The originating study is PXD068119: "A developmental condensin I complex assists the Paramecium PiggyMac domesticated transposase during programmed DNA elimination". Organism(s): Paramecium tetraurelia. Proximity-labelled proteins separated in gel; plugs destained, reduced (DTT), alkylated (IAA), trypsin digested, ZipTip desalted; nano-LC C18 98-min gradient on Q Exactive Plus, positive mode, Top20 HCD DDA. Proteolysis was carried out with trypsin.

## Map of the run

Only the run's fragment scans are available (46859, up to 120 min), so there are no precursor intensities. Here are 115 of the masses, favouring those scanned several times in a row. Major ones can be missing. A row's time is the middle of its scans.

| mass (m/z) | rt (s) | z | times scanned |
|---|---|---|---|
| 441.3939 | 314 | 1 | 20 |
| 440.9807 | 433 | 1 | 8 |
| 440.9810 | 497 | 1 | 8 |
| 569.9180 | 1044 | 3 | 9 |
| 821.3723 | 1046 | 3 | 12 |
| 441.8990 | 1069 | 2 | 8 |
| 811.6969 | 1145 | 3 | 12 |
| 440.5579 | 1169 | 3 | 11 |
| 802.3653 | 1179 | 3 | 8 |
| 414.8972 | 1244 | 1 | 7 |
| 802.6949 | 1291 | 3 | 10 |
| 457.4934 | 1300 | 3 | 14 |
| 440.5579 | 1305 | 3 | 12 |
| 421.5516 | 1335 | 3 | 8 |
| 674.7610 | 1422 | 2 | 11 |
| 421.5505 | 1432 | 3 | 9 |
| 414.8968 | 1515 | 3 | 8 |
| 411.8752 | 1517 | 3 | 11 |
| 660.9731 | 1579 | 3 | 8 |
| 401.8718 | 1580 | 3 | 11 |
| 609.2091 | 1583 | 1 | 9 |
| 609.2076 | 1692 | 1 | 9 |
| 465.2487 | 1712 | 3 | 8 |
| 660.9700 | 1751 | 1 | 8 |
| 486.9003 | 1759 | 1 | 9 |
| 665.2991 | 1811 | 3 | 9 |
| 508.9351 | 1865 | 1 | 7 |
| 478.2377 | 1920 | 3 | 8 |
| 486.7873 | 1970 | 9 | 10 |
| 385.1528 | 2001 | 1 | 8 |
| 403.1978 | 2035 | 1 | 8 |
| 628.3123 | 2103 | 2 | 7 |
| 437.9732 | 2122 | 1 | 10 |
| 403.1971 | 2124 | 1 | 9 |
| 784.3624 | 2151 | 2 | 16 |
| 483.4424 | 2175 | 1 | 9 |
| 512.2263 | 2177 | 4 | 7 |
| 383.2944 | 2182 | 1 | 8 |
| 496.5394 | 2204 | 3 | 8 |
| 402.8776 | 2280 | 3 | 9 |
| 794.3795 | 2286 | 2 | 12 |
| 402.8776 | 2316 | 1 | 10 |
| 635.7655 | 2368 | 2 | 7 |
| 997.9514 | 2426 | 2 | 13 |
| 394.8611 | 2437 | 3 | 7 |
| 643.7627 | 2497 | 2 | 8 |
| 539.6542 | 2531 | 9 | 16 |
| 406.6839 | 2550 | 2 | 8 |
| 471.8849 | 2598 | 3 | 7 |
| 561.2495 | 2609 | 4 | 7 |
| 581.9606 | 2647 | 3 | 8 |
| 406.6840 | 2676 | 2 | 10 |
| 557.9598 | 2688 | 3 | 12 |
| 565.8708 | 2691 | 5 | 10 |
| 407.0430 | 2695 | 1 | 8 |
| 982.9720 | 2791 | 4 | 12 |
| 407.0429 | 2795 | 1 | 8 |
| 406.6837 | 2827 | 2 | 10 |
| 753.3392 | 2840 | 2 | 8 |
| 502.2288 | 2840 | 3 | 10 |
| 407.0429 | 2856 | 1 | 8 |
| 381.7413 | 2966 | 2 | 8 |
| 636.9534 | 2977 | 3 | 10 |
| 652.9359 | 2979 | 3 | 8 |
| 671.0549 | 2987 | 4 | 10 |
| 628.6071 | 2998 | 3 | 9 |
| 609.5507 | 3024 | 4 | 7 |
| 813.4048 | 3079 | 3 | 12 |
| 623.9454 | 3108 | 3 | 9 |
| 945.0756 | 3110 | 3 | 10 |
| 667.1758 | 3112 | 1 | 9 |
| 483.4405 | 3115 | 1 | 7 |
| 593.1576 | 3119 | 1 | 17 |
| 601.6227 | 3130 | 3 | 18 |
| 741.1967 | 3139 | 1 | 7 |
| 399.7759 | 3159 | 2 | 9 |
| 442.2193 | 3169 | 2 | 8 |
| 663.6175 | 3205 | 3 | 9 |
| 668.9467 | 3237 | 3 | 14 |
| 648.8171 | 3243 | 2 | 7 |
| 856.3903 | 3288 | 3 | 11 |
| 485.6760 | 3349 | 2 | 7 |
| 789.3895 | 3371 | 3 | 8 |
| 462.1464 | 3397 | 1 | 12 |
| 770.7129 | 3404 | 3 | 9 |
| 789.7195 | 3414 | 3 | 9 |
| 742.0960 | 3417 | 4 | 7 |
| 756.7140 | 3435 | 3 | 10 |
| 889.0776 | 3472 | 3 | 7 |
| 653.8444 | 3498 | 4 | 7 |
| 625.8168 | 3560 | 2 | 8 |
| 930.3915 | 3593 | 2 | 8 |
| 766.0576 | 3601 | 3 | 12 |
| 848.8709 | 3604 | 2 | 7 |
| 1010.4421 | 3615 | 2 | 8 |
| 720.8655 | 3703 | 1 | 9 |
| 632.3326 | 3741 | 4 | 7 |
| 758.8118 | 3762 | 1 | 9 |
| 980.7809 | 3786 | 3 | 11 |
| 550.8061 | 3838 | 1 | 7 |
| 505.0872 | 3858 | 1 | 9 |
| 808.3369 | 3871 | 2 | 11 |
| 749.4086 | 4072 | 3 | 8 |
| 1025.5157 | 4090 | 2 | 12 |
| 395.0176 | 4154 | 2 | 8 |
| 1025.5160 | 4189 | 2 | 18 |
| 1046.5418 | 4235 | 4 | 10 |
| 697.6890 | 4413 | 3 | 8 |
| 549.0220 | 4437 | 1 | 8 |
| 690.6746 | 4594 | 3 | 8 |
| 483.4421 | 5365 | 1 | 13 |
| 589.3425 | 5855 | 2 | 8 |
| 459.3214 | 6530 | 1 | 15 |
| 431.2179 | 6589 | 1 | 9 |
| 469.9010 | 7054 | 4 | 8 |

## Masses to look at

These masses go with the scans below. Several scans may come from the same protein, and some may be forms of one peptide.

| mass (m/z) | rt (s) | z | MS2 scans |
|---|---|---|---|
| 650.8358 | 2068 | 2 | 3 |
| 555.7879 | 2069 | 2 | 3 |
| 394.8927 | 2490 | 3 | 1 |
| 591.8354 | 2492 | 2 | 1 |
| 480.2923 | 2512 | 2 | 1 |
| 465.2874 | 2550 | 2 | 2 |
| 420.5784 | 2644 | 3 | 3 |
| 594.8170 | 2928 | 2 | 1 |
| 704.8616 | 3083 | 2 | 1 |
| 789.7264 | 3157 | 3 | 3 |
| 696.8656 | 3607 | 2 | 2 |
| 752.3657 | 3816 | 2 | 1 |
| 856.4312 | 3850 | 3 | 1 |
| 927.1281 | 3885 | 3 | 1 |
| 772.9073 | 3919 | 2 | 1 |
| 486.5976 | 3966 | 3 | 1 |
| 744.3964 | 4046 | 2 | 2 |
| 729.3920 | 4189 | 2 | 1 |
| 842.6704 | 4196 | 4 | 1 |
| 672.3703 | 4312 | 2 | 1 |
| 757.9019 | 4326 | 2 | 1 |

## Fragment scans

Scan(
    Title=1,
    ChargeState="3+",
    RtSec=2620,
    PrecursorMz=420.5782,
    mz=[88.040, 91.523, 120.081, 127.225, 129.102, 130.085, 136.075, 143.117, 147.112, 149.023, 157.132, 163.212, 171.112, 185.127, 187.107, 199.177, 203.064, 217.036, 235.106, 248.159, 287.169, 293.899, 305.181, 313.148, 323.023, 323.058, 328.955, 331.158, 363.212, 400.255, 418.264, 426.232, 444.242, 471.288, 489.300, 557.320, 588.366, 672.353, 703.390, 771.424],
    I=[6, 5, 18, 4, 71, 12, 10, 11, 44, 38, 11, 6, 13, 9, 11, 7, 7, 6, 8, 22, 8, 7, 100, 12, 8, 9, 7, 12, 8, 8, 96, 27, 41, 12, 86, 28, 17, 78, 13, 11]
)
Proposed peptides:
1. SDKIIDVALGTK (very strong)
Ions assigned: immonium D 88.040, y1-H2O 129.102, y1-NH3 130.085, internal VA-CO 143.117, y1 147.112, internal AL-CO 157.132, internal VA 171.112, internal AL 185.127, b2 203.064, y2 248.159, y3-H2O 287.169, y3 305.181, b3-H2O 313.148, b3 331.158, y4-H2O 400.255, y4 418.264, b4-H2O 426.232, b4 444.242, y5-H2O 471.288, y5 489.300, b5 557.320, y6 588.366, b6 672.353, y7 703.390, b7 771.424

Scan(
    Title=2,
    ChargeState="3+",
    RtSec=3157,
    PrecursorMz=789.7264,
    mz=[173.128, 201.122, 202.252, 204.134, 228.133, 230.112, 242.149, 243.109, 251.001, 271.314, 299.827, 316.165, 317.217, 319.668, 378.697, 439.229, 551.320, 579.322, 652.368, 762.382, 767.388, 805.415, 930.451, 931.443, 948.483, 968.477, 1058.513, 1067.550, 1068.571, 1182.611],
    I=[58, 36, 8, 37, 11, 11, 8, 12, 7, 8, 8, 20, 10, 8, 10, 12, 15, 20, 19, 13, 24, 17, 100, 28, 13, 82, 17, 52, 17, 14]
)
Proposed peptides:
1. TVLQHPEYVNQQYDTSFIGK (very strong)
Ions assigned: a2 173.128, b2 201.122, y2 204.134, internal LQ 242.149, internal NQ 243.109, y3 317.217, y5 551.320, b5 579.322, y6 652.368, y7 767.388, b7 805.415, y8 930.451, b8 968.477, y9 1058.513, b9 1067.550

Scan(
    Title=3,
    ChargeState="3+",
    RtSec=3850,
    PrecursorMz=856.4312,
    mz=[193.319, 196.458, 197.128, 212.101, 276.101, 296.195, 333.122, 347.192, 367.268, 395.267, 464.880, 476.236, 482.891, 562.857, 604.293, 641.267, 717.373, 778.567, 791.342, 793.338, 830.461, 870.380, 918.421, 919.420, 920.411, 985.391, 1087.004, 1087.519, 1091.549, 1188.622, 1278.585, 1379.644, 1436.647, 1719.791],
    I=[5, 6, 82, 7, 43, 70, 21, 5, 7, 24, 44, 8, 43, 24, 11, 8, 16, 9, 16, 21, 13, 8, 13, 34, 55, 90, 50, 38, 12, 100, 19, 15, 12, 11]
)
Proposed peptides:
1. VPVVPGYHGETQDPNFLLQEAEK (strong)
Ions assigned: b2 197.128, internal PN 212.101, b3 296.195, y3 347.192, a4 367.268, b4 395.267, y4 476.236, y5 604.293, internal PGYHGE 641.267, y6 717.373, y7 830.461, y19++ 1087.004, y10 1188.622, b13 1379.644, b16-H2O 1719.791

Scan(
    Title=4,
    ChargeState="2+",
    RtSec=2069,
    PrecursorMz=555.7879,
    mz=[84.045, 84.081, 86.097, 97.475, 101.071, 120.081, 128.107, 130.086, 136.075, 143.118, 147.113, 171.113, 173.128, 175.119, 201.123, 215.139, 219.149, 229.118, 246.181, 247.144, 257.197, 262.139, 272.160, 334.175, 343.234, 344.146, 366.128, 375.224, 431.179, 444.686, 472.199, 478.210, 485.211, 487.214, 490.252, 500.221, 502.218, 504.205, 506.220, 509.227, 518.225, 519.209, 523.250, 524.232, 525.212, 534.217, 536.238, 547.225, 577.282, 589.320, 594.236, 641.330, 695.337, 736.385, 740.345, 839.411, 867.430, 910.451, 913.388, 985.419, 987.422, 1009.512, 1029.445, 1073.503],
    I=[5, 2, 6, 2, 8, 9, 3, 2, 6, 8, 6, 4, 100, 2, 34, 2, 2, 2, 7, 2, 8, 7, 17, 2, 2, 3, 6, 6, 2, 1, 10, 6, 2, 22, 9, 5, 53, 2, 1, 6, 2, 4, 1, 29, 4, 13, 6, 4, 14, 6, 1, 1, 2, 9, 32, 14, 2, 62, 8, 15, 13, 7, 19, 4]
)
Proposed peptides:
1. TVAVYSDIDK (very strong)
Ions assigned: immonium K-NH3 84.081, immonium L/I 86.097, y1-NH3 130.086, immonium Y 136.075, internal VA-CO 143.118, y1 147.113, internal VA 171.113, a2 173.128, b2 201.123, internal DI 229.118, y2 262.139, b3 272.160, internal AVY 334.175, internal DID 344.146, internal YSD 366.128, y3 375.224, internal SDID 431.179, y4 490.252, y5 577.282, y6 740.345, y7 839.411, y8 910.451, y9 1009.512

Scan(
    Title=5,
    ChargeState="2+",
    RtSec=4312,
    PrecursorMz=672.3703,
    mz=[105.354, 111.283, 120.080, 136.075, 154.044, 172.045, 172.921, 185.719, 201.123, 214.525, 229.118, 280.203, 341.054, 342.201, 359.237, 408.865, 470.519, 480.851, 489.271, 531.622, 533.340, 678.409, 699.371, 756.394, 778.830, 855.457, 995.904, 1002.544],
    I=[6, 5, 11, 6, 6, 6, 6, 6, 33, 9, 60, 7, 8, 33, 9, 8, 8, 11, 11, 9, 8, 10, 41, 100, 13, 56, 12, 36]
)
Proposed peptides:
1. DIIFVGPGADAIR (very strong)
Ions assigned: immonium F 120.080, a2 201.123, b2 229.118, b3 342.201, y3 359.237, b4 489.271, y7 699.371, y8 756.394, y9 855.457, y10 1002.544

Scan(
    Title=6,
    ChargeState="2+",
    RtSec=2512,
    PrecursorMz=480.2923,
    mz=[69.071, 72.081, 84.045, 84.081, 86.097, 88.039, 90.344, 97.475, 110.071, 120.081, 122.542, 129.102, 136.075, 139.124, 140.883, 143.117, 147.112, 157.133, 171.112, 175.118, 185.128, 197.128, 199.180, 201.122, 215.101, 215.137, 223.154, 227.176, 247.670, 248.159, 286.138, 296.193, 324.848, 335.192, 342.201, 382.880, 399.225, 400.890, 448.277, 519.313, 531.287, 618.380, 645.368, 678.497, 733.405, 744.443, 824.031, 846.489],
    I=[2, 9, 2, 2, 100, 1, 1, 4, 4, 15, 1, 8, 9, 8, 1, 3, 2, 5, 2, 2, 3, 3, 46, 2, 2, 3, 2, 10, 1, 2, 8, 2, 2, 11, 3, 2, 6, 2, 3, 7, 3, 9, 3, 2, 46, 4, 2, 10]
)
Proposed peptides:
1. IIDVALSTK (very strong)
Ions assigned: immonium V 72.081, immonium K-NH3 84.081, immonium L/I 86.097, immonium D 88.039, y1-H2O 129.102, internal VA-CO 143.117, y1 147.112, internal AL-CO 157.133, internal VA 171.112, internal AL 185.128, a2 199.180, internal LS 201.122, internal DV 215.101, b2 227.176, y2 248.159, internal DVA 286.138, y3 335.192, b3 342.201, internal IDVA 399.225, y4 448.277, y5 519.313, y6 618.380, y7 733.405, y8 846.489

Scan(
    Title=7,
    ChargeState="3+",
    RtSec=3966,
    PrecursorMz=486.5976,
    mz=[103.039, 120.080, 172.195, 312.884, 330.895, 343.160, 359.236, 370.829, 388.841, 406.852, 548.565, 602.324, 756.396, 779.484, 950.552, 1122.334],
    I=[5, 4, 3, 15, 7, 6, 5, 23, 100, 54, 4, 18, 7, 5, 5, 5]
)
Compared with scan 5, this peptide measures about 114.04 Da heavier. Shared peaks include that scan's y3 and y8. Moved by the same mass: that scan's b2 to 343.160 (b3 here).
Proposed peptides:
1. NDIIFVGPGADAIR (strong)
Ions assigned: immonium F 120.080, b3 343.160, y3 359.236, y6 602.324, y8 756.396

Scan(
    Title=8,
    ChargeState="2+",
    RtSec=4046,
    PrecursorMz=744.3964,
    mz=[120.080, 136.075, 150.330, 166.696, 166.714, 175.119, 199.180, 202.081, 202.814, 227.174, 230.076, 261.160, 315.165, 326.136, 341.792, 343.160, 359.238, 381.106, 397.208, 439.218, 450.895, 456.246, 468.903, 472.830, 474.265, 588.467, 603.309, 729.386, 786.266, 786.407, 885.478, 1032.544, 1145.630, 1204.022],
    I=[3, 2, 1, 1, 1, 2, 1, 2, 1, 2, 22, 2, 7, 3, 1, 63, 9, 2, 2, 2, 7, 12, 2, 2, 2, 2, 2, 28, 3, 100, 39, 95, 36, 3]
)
Proposed peptides:
1. NDLIFVGPSADAIR (very strong)
Ions assigned: immonium F 120.080, y1 175.119, internal LI-CO 199.180, a2 202.081, internal LI 227.174, b2 230.076, internal IF 261.160, a3 315.165, b3-NH3 326.136, b3 343.160, y3 359.238, b4-NH3 439.218, b4 456.246, y4 474.265, b5 603.309, y7 729.386, y8 786.407, y9 885.478, y10 1032.544, y11 1145.630

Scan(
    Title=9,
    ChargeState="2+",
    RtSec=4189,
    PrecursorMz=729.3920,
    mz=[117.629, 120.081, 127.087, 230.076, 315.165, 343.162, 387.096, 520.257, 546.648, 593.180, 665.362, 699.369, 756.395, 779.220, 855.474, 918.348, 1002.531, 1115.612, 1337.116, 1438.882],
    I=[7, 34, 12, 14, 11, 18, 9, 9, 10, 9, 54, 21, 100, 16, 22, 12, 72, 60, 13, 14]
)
Relative to scan 5, the neutral mass is about 114.04 Da heavier. The peaks in common include scan 5's y7, y8, y9 and y10. Moved by the same mass: that scan's b2 to 343.162 (b3 here).
Proposed peptides:
1. NDIIFVGPGADAIR (strong)
Ions assigned: immonium F 120.081, b2 230.076, a3 315.165, b3 343.162, y7 699.369, y8 756.395, y9 855.474, y10 1002.531, y11 1115.612

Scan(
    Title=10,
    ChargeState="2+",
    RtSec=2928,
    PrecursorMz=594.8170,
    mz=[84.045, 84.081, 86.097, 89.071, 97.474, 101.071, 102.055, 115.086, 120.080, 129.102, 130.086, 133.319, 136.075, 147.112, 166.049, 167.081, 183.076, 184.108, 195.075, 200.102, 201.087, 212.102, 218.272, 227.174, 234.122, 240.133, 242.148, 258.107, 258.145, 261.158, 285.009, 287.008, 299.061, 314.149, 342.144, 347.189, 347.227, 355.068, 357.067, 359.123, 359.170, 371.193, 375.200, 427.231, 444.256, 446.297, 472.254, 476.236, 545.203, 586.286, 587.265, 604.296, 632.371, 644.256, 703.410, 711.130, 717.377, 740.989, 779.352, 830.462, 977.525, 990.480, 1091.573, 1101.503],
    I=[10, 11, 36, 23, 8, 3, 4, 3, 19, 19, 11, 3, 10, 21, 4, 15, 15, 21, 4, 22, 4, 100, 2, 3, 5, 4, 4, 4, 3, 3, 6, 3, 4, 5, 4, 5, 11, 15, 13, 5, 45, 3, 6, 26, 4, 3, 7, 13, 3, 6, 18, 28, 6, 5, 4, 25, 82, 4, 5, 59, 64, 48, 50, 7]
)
Relative to scan 3, the neutral mass is about 1378.65 Da lighter. Recurring here: that scan's y3, y4, y5, y6 and y7.
Proposed peptides:
1. PNFLLQEAEK (very strong)
Ions assigned: immonium E-H2O 84.045, immonium K-NH3 84.081, immonium L/I 86.097, immonium Q 101.071, immonium E 102.055, immonium F 120.080, y1-H2O 129.102, y1-NH3 130.086, y1 147.112, internal EA-H2O 183.076, a2 184.108, b2-NH3 195.075, internal EA 201.087, b2 212.102, internal LL 227.174, internal LQ 242.148, internal QE 258.107, y2-H2O 258.145, internal FL 261.158, b3-NH3 342.144, y3 347.189, b3 359.170, internal LQE 371.193, internal NFL 375.200, a4 444.256, b4 472.254, y4 476.236, y5-H2O 586.286, y5-NH3 587.265, y5 604.296, y6 717.377, y7 830.462, y8 977.525, y9 1091.573

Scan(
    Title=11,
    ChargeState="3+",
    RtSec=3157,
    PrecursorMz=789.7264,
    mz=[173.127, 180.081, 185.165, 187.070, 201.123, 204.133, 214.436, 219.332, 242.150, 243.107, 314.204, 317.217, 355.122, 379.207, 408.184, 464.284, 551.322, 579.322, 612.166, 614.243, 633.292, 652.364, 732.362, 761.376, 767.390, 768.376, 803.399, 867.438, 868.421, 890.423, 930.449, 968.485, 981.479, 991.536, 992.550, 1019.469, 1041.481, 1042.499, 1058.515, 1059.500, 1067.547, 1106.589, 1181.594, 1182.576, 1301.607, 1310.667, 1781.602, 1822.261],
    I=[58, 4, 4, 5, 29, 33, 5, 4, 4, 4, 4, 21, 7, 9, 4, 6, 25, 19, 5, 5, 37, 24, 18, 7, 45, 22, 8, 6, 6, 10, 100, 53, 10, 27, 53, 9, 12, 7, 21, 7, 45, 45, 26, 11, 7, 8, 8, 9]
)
The same precursor as scan 2 and at about the same time. Shared peaks include that scan's b8, b9, y2, y3, y6, y7, y8 and y9.
Proposed peptides:
1. TVLQHPEYVNQQYDTSFIGK (very strong)
Ions assigned: a2 173.127, b2 201.123, y2 204.133, internal LQ 242.150, internal NQ 243.107, b3 314.204, y3 317.217, internal LQH 379.207, y4 464.284, b5 579.322, y6 652.364, y7 767.390, y8 930.449, b8 968.485, y9-NH3 1041.481, y9 1058.515, b9 1067.547, b10 1181.594

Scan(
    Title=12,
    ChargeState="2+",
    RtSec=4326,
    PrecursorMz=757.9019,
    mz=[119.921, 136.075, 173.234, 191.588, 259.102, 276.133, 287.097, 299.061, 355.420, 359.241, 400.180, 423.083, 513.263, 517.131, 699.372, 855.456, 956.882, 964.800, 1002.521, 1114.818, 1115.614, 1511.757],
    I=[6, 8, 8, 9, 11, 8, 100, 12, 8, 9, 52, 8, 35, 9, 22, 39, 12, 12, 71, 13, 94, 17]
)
Proposed peptides:
1. (+57.02)-NDIIFVGPGADAIR (very weak)
2. ND(+57.02)IIFVGPGADAIR (very weak)
The fragments leave the site open.
Ions assigned (best match): a2 259.102, b2 287.097, y3 359.241, b3 400.180, b4 513.263, y7 699.372, y9 855.456, y10 1002.521, y11 1115.614

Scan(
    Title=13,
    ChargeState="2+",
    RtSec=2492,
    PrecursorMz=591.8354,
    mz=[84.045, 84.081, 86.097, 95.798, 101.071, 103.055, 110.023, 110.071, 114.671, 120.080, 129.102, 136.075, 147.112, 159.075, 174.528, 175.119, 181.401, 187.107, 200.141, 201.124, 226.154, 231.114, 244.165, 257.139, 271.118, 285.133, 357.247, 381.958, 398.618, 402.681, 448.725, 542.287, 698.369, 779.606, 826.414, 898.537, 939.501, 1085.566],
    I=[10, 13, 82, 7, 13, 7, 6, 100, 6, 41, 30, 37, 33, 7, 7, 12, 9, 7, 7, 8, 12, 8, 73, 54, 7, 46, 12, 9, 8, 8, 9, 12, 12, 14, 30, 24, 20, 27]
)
Proposed peptides:
1. HFLNSVQLPK (very strong)
Ions assigned: immonium Q-NH3 84.045, immonium K-NH3 84.081, immonium L/I 86.097, immonium Q 101.071, immonium H 110.071, immonium F 120.080, y1-H2O 129.102, y1 147.112, internal SV 187.107, y2-H2O 226.154, y2 244.165, a2 257.139, b2 285.133, y3 357.247, b6 698.369, b7 826.414, y8 898.537, b8 939.501

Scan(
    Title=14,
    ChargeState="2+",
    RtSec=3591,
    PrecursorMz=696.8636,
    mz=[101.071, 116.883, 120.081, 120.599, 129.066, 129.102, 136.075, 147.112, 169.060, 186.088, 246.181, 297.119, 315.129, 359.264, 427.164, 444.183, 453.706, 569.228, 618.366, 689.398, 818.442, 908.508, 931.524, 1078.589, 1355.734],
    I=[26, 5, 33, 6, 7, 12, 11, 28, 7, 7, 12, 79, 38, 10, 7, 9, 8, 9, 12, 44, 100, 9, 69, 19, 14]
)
Proposed peptides:
1. EGQFIEAGAMIVK (very strong)
Ions assigned: immonium Q 101.071, immonium F 120.081, internal AG 129.066, y1-H2O 129.102, y1 147.112, b2-H2O 169.060, internal GQ 186.088, y2 246.181, b3-H2O 297.119, b3 315.129, y3 359.264, b4-H2O 444.183, y6 618.366, y7 689.398, y8 818.442, y9 931.524, y10 1078.589

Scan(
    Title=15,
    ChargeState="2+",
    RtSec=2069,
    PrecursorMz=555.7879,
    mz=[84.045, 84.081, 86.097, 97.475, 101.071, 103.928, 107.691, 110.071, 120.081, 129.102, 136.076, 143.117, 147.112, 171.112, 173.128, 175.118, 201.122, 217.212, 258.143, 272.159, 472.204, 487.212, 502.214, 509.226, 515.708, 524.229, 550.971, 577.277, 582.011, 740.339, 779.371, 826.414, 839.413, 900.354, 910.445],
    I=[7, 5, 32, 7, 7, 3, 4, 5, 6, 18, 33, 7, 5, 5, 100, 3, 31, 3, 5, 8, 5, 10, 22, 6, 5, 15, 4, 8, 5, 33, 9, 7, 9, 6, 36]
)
Same precursor as scan 4 and at about the same time. Shared peaks include scan 4's b2, b3, y1, y5, y6, y7 and y8.
Proposed peptides:
1. TVAVYSDIDK (very strong)
Ions assigned: immonium K-NH3 84.081, immonium L/I 86.097, y1-H2O 129.102, immonium Y 136.076, internal VA-CO 143.117, y1 147.112, internal VA 171.112, a2 173.128, b2 201.122, b3 272.159, y5 577.277, y6 740.339, y7 839.413, y8 910.445

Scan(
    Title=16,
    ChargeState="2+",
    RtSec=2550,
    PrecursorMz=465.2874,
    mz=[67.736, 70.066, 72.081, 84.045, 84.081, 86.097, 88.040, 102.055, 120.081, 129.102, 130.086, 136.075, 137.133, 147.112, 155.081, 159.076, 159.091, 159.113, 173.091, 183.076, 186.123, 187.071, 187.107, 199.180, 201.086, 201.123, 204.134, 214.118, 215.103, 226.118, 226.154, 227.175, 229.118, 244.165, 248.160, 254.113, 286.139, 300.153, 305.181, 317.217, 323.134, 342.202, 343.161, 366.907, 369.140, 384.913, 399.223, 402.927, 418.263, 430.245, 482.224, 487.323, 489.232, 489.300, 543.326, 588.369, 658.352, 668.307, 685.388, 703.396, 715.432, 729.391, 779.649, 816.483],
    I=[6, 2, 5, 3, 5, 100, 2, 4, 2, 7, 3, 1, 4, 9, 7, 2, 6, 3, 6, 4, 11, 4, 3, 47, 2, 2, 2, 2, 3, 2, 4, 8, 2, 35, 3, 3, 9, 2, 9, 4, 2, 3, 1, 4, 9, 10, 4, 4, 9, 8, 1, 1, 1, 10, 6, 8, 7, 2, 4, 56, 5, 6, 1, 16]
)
Against scan 1, this peptide measures about 330.15 Da lighter. Shared peaks include scan 1's y1, y2, y3, y4, y5, y6 and y7. Moved by the same mass: that scan's b5 to 227.175 (b2 here), b6 to 342.202 (b3 here).
Proposed peptides:
1. IIDVALGTK (very strong)
Ions assigned: immonium V 72.081, immonium K-NH3 84.081, immonium L/I 86.097, immonium D 88.040, y1-H2O 129.102, y1-NH3 130.086, y1 147.112, internal GT 159.076, internal DV-CO 187.107, a2 199.180, y4-NH3++ 201.123, internal DV 215.103, b2 227.175, internal ID 229.118, y2 248.160, internal DVA 286.139, y3 305.181, b3 342.202, internal IDVA 399.223, y4 418.263, y5 489.300, y6 588.369, y7-H2O 685.388, y7 703.396, y8 816.483
Probably co-isolated: EAADLWPK, charge 2, m/z 465.24; its peaks: b2 201.086, y2 244.165, y3 430.245, y4 543.326, y5 658.352, y6 729.391

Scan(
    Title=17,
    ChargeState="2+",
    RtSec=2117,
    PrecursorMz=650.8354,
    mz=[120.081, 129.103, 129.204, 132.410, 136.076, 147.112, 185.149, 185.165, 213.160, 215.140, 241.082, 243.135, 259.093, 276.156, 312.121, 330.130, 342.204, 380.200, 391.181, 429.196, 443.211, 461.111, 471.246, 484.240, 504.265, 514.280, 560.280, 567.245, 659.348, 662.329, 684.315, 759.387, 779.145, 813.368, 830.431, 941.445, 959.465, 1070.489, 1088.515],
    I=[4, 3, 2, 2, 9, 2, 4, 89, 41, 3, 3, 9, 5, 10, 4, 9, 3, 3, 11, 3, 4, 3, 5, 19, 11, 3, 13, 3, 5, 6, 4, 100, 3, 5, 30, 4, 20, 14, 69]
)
Proposed peptides:
1. VIEEAPSALDEK (very strong)
Ions assigned: y1-H2O 129.103, y1 147.112, a2 185.165, b2 213.160, internal IE-CO 215.140, internal EE-H2O 241.082, internal IE 243.135, internal EE 259.093, y2 276.156, internal EEA-H2O 312.121, internal EEA 330.130, b3 342.204, y7++ 380.200, y3 391.181, internal ALDE 429.196, internal IEEA 443.211, b4 471.246, internal PSALD 484.240, y4 504.265, y6 662.329, y7 759.387, y8 830.431, y9-H2O 941.445, y9 959.465, y10-H2O 1070.489, y10 1088.515

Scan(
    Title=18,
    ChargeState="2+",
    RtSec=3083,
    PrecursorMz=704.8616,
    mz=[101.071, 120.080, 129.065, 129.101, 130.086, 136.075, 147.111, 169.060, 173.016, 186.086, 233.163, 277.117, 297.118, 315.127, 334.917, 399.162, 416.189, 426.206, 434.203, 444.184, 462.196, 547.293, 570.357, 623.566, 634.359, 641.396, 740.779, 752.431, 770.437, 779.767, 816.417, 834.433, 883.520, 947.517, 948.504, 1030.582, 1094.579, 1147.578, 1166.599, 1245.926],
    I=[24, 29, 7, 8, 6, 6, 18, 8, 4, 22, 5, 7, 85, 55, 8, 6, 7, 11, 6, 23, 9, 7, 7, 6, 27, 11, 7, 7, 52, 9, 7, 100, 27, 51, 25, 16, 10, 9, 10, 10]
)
Relative to scan 14, the neutral mass is about 16.00 Da heavier. Recurring here: that scan's b3 and y1. Moved by the same mass: scan 14's y6 to 634.359, y8 to 834.433, y9 to 947.517, y10 to 1094.579.
Proposed peptides:
1. EGQFIEAGAM(+15.99)IVK (strong)
Ions assigned: immonium Q 101.071, immonium F 120.080, internal AG 129.065, y1-H2O 129.101, y1-NH3 130.086, y1 147.111, b2-H2O 169.060, internal GQ 186.086, b3-H2O 297.118, b3 315.127, a4 434.203, b4-H2O 444.184, b4 462.196, y6-CH4SO 570.357, y6 634.359, y7-CH4SO 641.396, y8-CH4SO 770.437, y8-H2O 816.417, y8 834.433, y9-CH4SO 883.520, y9 947.517, y10-CH4SO 1030.582, y10 1094.579

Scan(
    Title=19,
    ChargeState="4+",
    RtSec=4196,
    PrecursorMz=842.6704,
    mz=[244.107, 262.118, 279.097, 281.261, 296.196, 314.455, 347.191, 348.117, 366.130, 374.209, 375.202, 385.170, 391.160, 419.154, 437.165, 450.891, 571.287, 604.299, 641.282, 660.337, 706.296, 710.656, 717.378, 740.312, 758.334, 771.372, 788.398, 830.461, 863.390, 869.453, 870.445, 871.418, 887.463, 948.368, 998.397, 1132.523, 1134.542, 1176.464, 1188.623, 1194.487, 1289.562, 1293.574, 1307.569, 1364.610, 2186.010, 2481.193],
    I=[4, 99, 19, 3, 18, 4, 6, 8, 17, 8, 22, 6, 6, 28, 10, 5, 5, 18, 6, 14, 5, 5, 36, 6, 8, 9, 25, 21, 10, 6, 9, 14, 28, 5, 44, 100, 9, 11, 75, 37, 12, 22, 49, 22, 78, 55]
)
Against scan 10, the neutral mass is about 2179.03 Da heavier. Shared peaks include that scan's y3, y5, y6 and y7.
Proposed peptides:
1. IIM(+15.99)TNAQVPVVPGYHGENQDPNFLLQEAEK (strong)
Ions assigned: internal VPV 296.196, y3 347.191, b3 374.209, internal NFL 375.202, b5-H2O 571.287, y5 604.299, b6 660.337, y6 717.378, b7-NH3 771.372, b7 788.398, y7 830.461, b8-H2O 869.453, b8-NH3 870.445, b8 887.463, y20-NH3++ 1134.542, y10 1188.623, y19 2186.010, y22 2481.193

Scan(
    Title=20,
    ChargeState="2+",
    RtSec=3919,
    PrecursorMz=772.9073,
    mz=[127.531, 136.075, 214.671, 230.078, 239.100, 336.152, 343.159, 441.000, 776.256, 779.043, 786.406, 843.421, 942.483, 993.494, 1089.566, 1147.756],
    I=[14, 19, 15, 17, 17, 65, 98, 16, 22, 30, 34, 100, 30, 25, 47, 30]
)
Proposed peptides:
1. NDLIFVGPSAD(+57.02)AIR (very weak)
Ions assigned: b2 230.078, b3 343.159, y7 786.406, y8 843.421, y9 942.483, y10 1089.566

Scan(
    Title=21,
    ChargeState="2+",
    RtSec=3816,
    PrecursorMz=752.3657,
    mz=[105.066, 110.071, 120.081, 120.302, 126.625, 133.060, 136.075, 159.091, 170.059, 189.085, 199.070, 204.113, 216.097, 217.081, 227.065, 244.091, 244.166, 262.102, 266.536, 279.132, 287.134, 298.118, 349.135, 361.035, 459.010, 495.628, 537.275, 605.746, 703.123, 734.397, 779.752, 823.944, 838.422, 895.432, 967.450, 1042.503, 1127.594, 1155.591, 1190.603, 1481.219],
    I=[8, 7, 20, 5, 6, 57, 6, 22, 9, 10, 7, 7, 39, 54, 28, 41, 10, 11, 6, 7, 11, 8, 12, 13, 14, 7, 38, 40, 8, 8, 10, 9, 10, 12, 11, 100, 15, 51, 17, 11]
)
Proposed peptides:
1. SQAIHPGFGFLSEN (very strong)
Ions assigned: immonium H 110.071, immonium F 120.081, y1 133.060, internal SE-CO 189.085, b2-NH3 199.070, b2 216.097, internal SE 217.081, y2-H2O 244.091, y2 262.102, b3 287.134, y3 349.135, b5 537.275, b8 838.422, b9 895.432, y9 967.450, b10 1042.503, a11 1127.594, b11 1155.591

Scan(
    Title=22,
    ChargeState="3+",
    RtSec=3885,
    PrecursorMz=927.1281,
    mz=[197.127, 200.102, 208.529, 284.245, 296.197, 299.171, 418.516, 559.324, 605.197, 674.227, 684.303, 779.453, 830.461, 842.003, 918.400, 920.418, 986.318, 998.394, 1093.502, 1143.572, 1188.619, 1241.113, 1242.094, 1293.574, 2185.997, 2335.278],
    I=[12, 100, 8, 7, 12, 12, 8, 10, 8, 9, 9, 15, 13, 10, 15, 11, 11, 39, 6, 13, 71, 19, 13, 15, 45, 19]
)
Against scan 19, this peptide measures about 588.29 Da lighter. The peaks in common include scan 19's y7, y10 and y19. Moved by the same mass: scan 19's b7 to 200.102 (b2 here), b8 to 299.171 (b3 here).
Proposed peptides:
1. AQVPVVPGYHGENQDPNFLLQEAEK (weak)
Ions assigned: internal VP 197.127, b2 200.102, internal VPV 296.197, b3 299.171, y7 830.461, y19++ 1093.502, b21-H2O++ 1143.572, y10 1188.619, y22++ 1241.113, y19 2185.997

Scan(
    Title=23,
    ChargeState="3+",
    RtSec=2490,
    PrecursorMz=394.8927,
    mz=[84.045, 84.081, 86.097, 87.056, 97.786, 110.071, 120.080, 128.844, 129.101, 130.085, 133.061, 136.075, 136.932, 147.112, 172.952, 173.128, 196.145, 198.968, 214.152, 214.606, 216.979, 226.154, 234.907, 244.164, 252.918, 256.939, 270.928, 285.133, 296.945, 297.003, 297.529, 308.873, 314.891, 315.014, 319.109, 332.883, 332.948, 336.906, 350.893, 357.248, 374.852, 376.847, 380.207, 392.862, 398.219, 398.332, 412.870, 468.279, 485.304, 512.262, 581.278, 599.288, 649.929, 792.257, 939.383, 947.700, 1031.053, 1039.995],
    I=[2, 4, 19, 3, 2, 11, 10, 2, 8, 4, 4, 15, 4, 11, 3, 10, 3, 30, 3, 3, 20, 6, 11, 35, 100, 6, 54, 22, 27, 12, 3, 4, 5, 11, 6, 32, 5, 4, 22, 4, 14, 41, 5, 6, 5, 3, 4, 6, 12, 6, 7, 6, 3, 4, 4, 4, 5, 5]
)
Same neutral mass as scan 13, at another charge and at about the same time. Recurring here: scan 13's b2, y1, y2 and y3.
Proposed peptides:
1. HFLNSVQLPK (very strong)
Ions assigned: immonium Q-NH3 84.045, immonium K-NH3 84.081, immonium L/I 86.097, immonium N 87.056, immonium H 110.071, immonium F 120.080, y1-H2O 129.101, y1-NH3 130.085, y1 147.112, y2-H2O 226.154, y2 244.164, b2 285.133, y3 357.248, b3-H2O 380.207, b3 398.219, y4-NH3 468.279, y4 485.304, b4 512.262, b5-H2O 581.278, b5 599.288

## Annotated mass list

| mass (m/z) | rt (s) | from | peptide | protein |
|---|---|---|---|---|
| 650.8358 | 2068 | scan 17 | VIEEAPSALDEK | a variant or close relative of Uncharacterized protein (A0D718) |
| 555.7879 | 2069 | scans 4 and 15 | TVAVYSDIDK | Uncharacterized protein (A0D718) |
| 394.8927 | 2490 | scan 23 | HFLNSVQLPK | a variant or close relative of Uncharacterized protein (A0D718) |
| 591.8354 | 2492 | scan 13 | HFLNSVQLPK | a variant or close relative of Uncharacterized protein (A0D718) |
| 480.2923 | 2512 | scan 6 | IIDVALSTK | a variant or close relative of Uncharacterized protein (A0D718) |
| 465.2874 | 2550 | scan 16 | IIDVALGTK | Uncharacterized protein (A0D718) |
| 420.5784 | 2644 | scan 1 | SDKIIDVALGTK | Uncharacterized protein (A0D718) |
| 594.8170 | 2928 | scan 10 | PNFLLQEAEK | Uncharacterized protein (A0D718) |
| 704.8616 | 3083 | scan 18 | EGQFIEAGAM(+15.99)IVK | a variant or close relative of Uncharacterized protein (A0D718) |
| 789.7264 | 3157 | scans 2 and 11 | TVLQHPEYVNQQYDTSFIGK | a variant or close relative of Uncharacterized protein (A0D718) |
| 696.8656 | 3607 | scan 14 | EGQFIEAGAMIVK | a variant or close relative of Uncharacterized protein (A0D718) |
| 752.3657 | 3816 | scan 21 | SQAIHPGFGFLSEN | Uncharacterized protein (A0D718) |
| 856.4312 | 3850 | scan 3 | VPVVPGYHGETQDPNFLLQEAEK | a variant or close relative of Uncharacterized protein (A0D718) |
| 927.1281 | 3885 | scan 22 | AQVPVVPGYHGENQDPNFLLQEAEK (uncertain) | Uncharacterized protein (A0D718), if the peptide is right |
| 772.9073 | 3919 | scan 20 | NDLIFVGPSAD(+57.02)AIR (only a guess) | a variant or close relative of Uncharacterized protein (A0D718), if the peptide is right |
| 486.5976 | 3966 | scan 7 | NDIIFVGPGADAIR | Uncharacterized protein (A0D718) |
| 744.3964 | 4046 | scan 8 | NDLIFVGPSADAIR | a variant or close relative of Uncharacterized protein (A0D718) |
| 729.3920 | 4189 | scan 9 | NDIIFVGPGADAIR | Uncharacterized protein (A0D718) |
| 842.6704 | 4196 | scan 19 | IIM(+15.99)TNAQVPVVPGYHGENQDPNFLLQEAEK | Uncharacterized protein (A0D718) |
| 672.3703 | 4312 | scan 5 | DIIFVGPGADAIR | Uncharacterized protein (A0D718) |
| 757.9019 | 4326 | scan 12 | (+57.02)-NDIIFVGPGADAIR (only a guess) | Uncharacterized protein (A0D718), if the peptide is right |

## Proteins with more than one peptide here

- Scans 1, 2, 3, 4, 5, 6, 7, 8, 9, 10, 11, 13, 14, 15, 16, 17, 18, 19, 21 and 23: 15 peptides of Uncharacterized protein (GSPATT00001876001, A0D718) or of its close relatives. Scans 12, 20 and 22 may belong here too.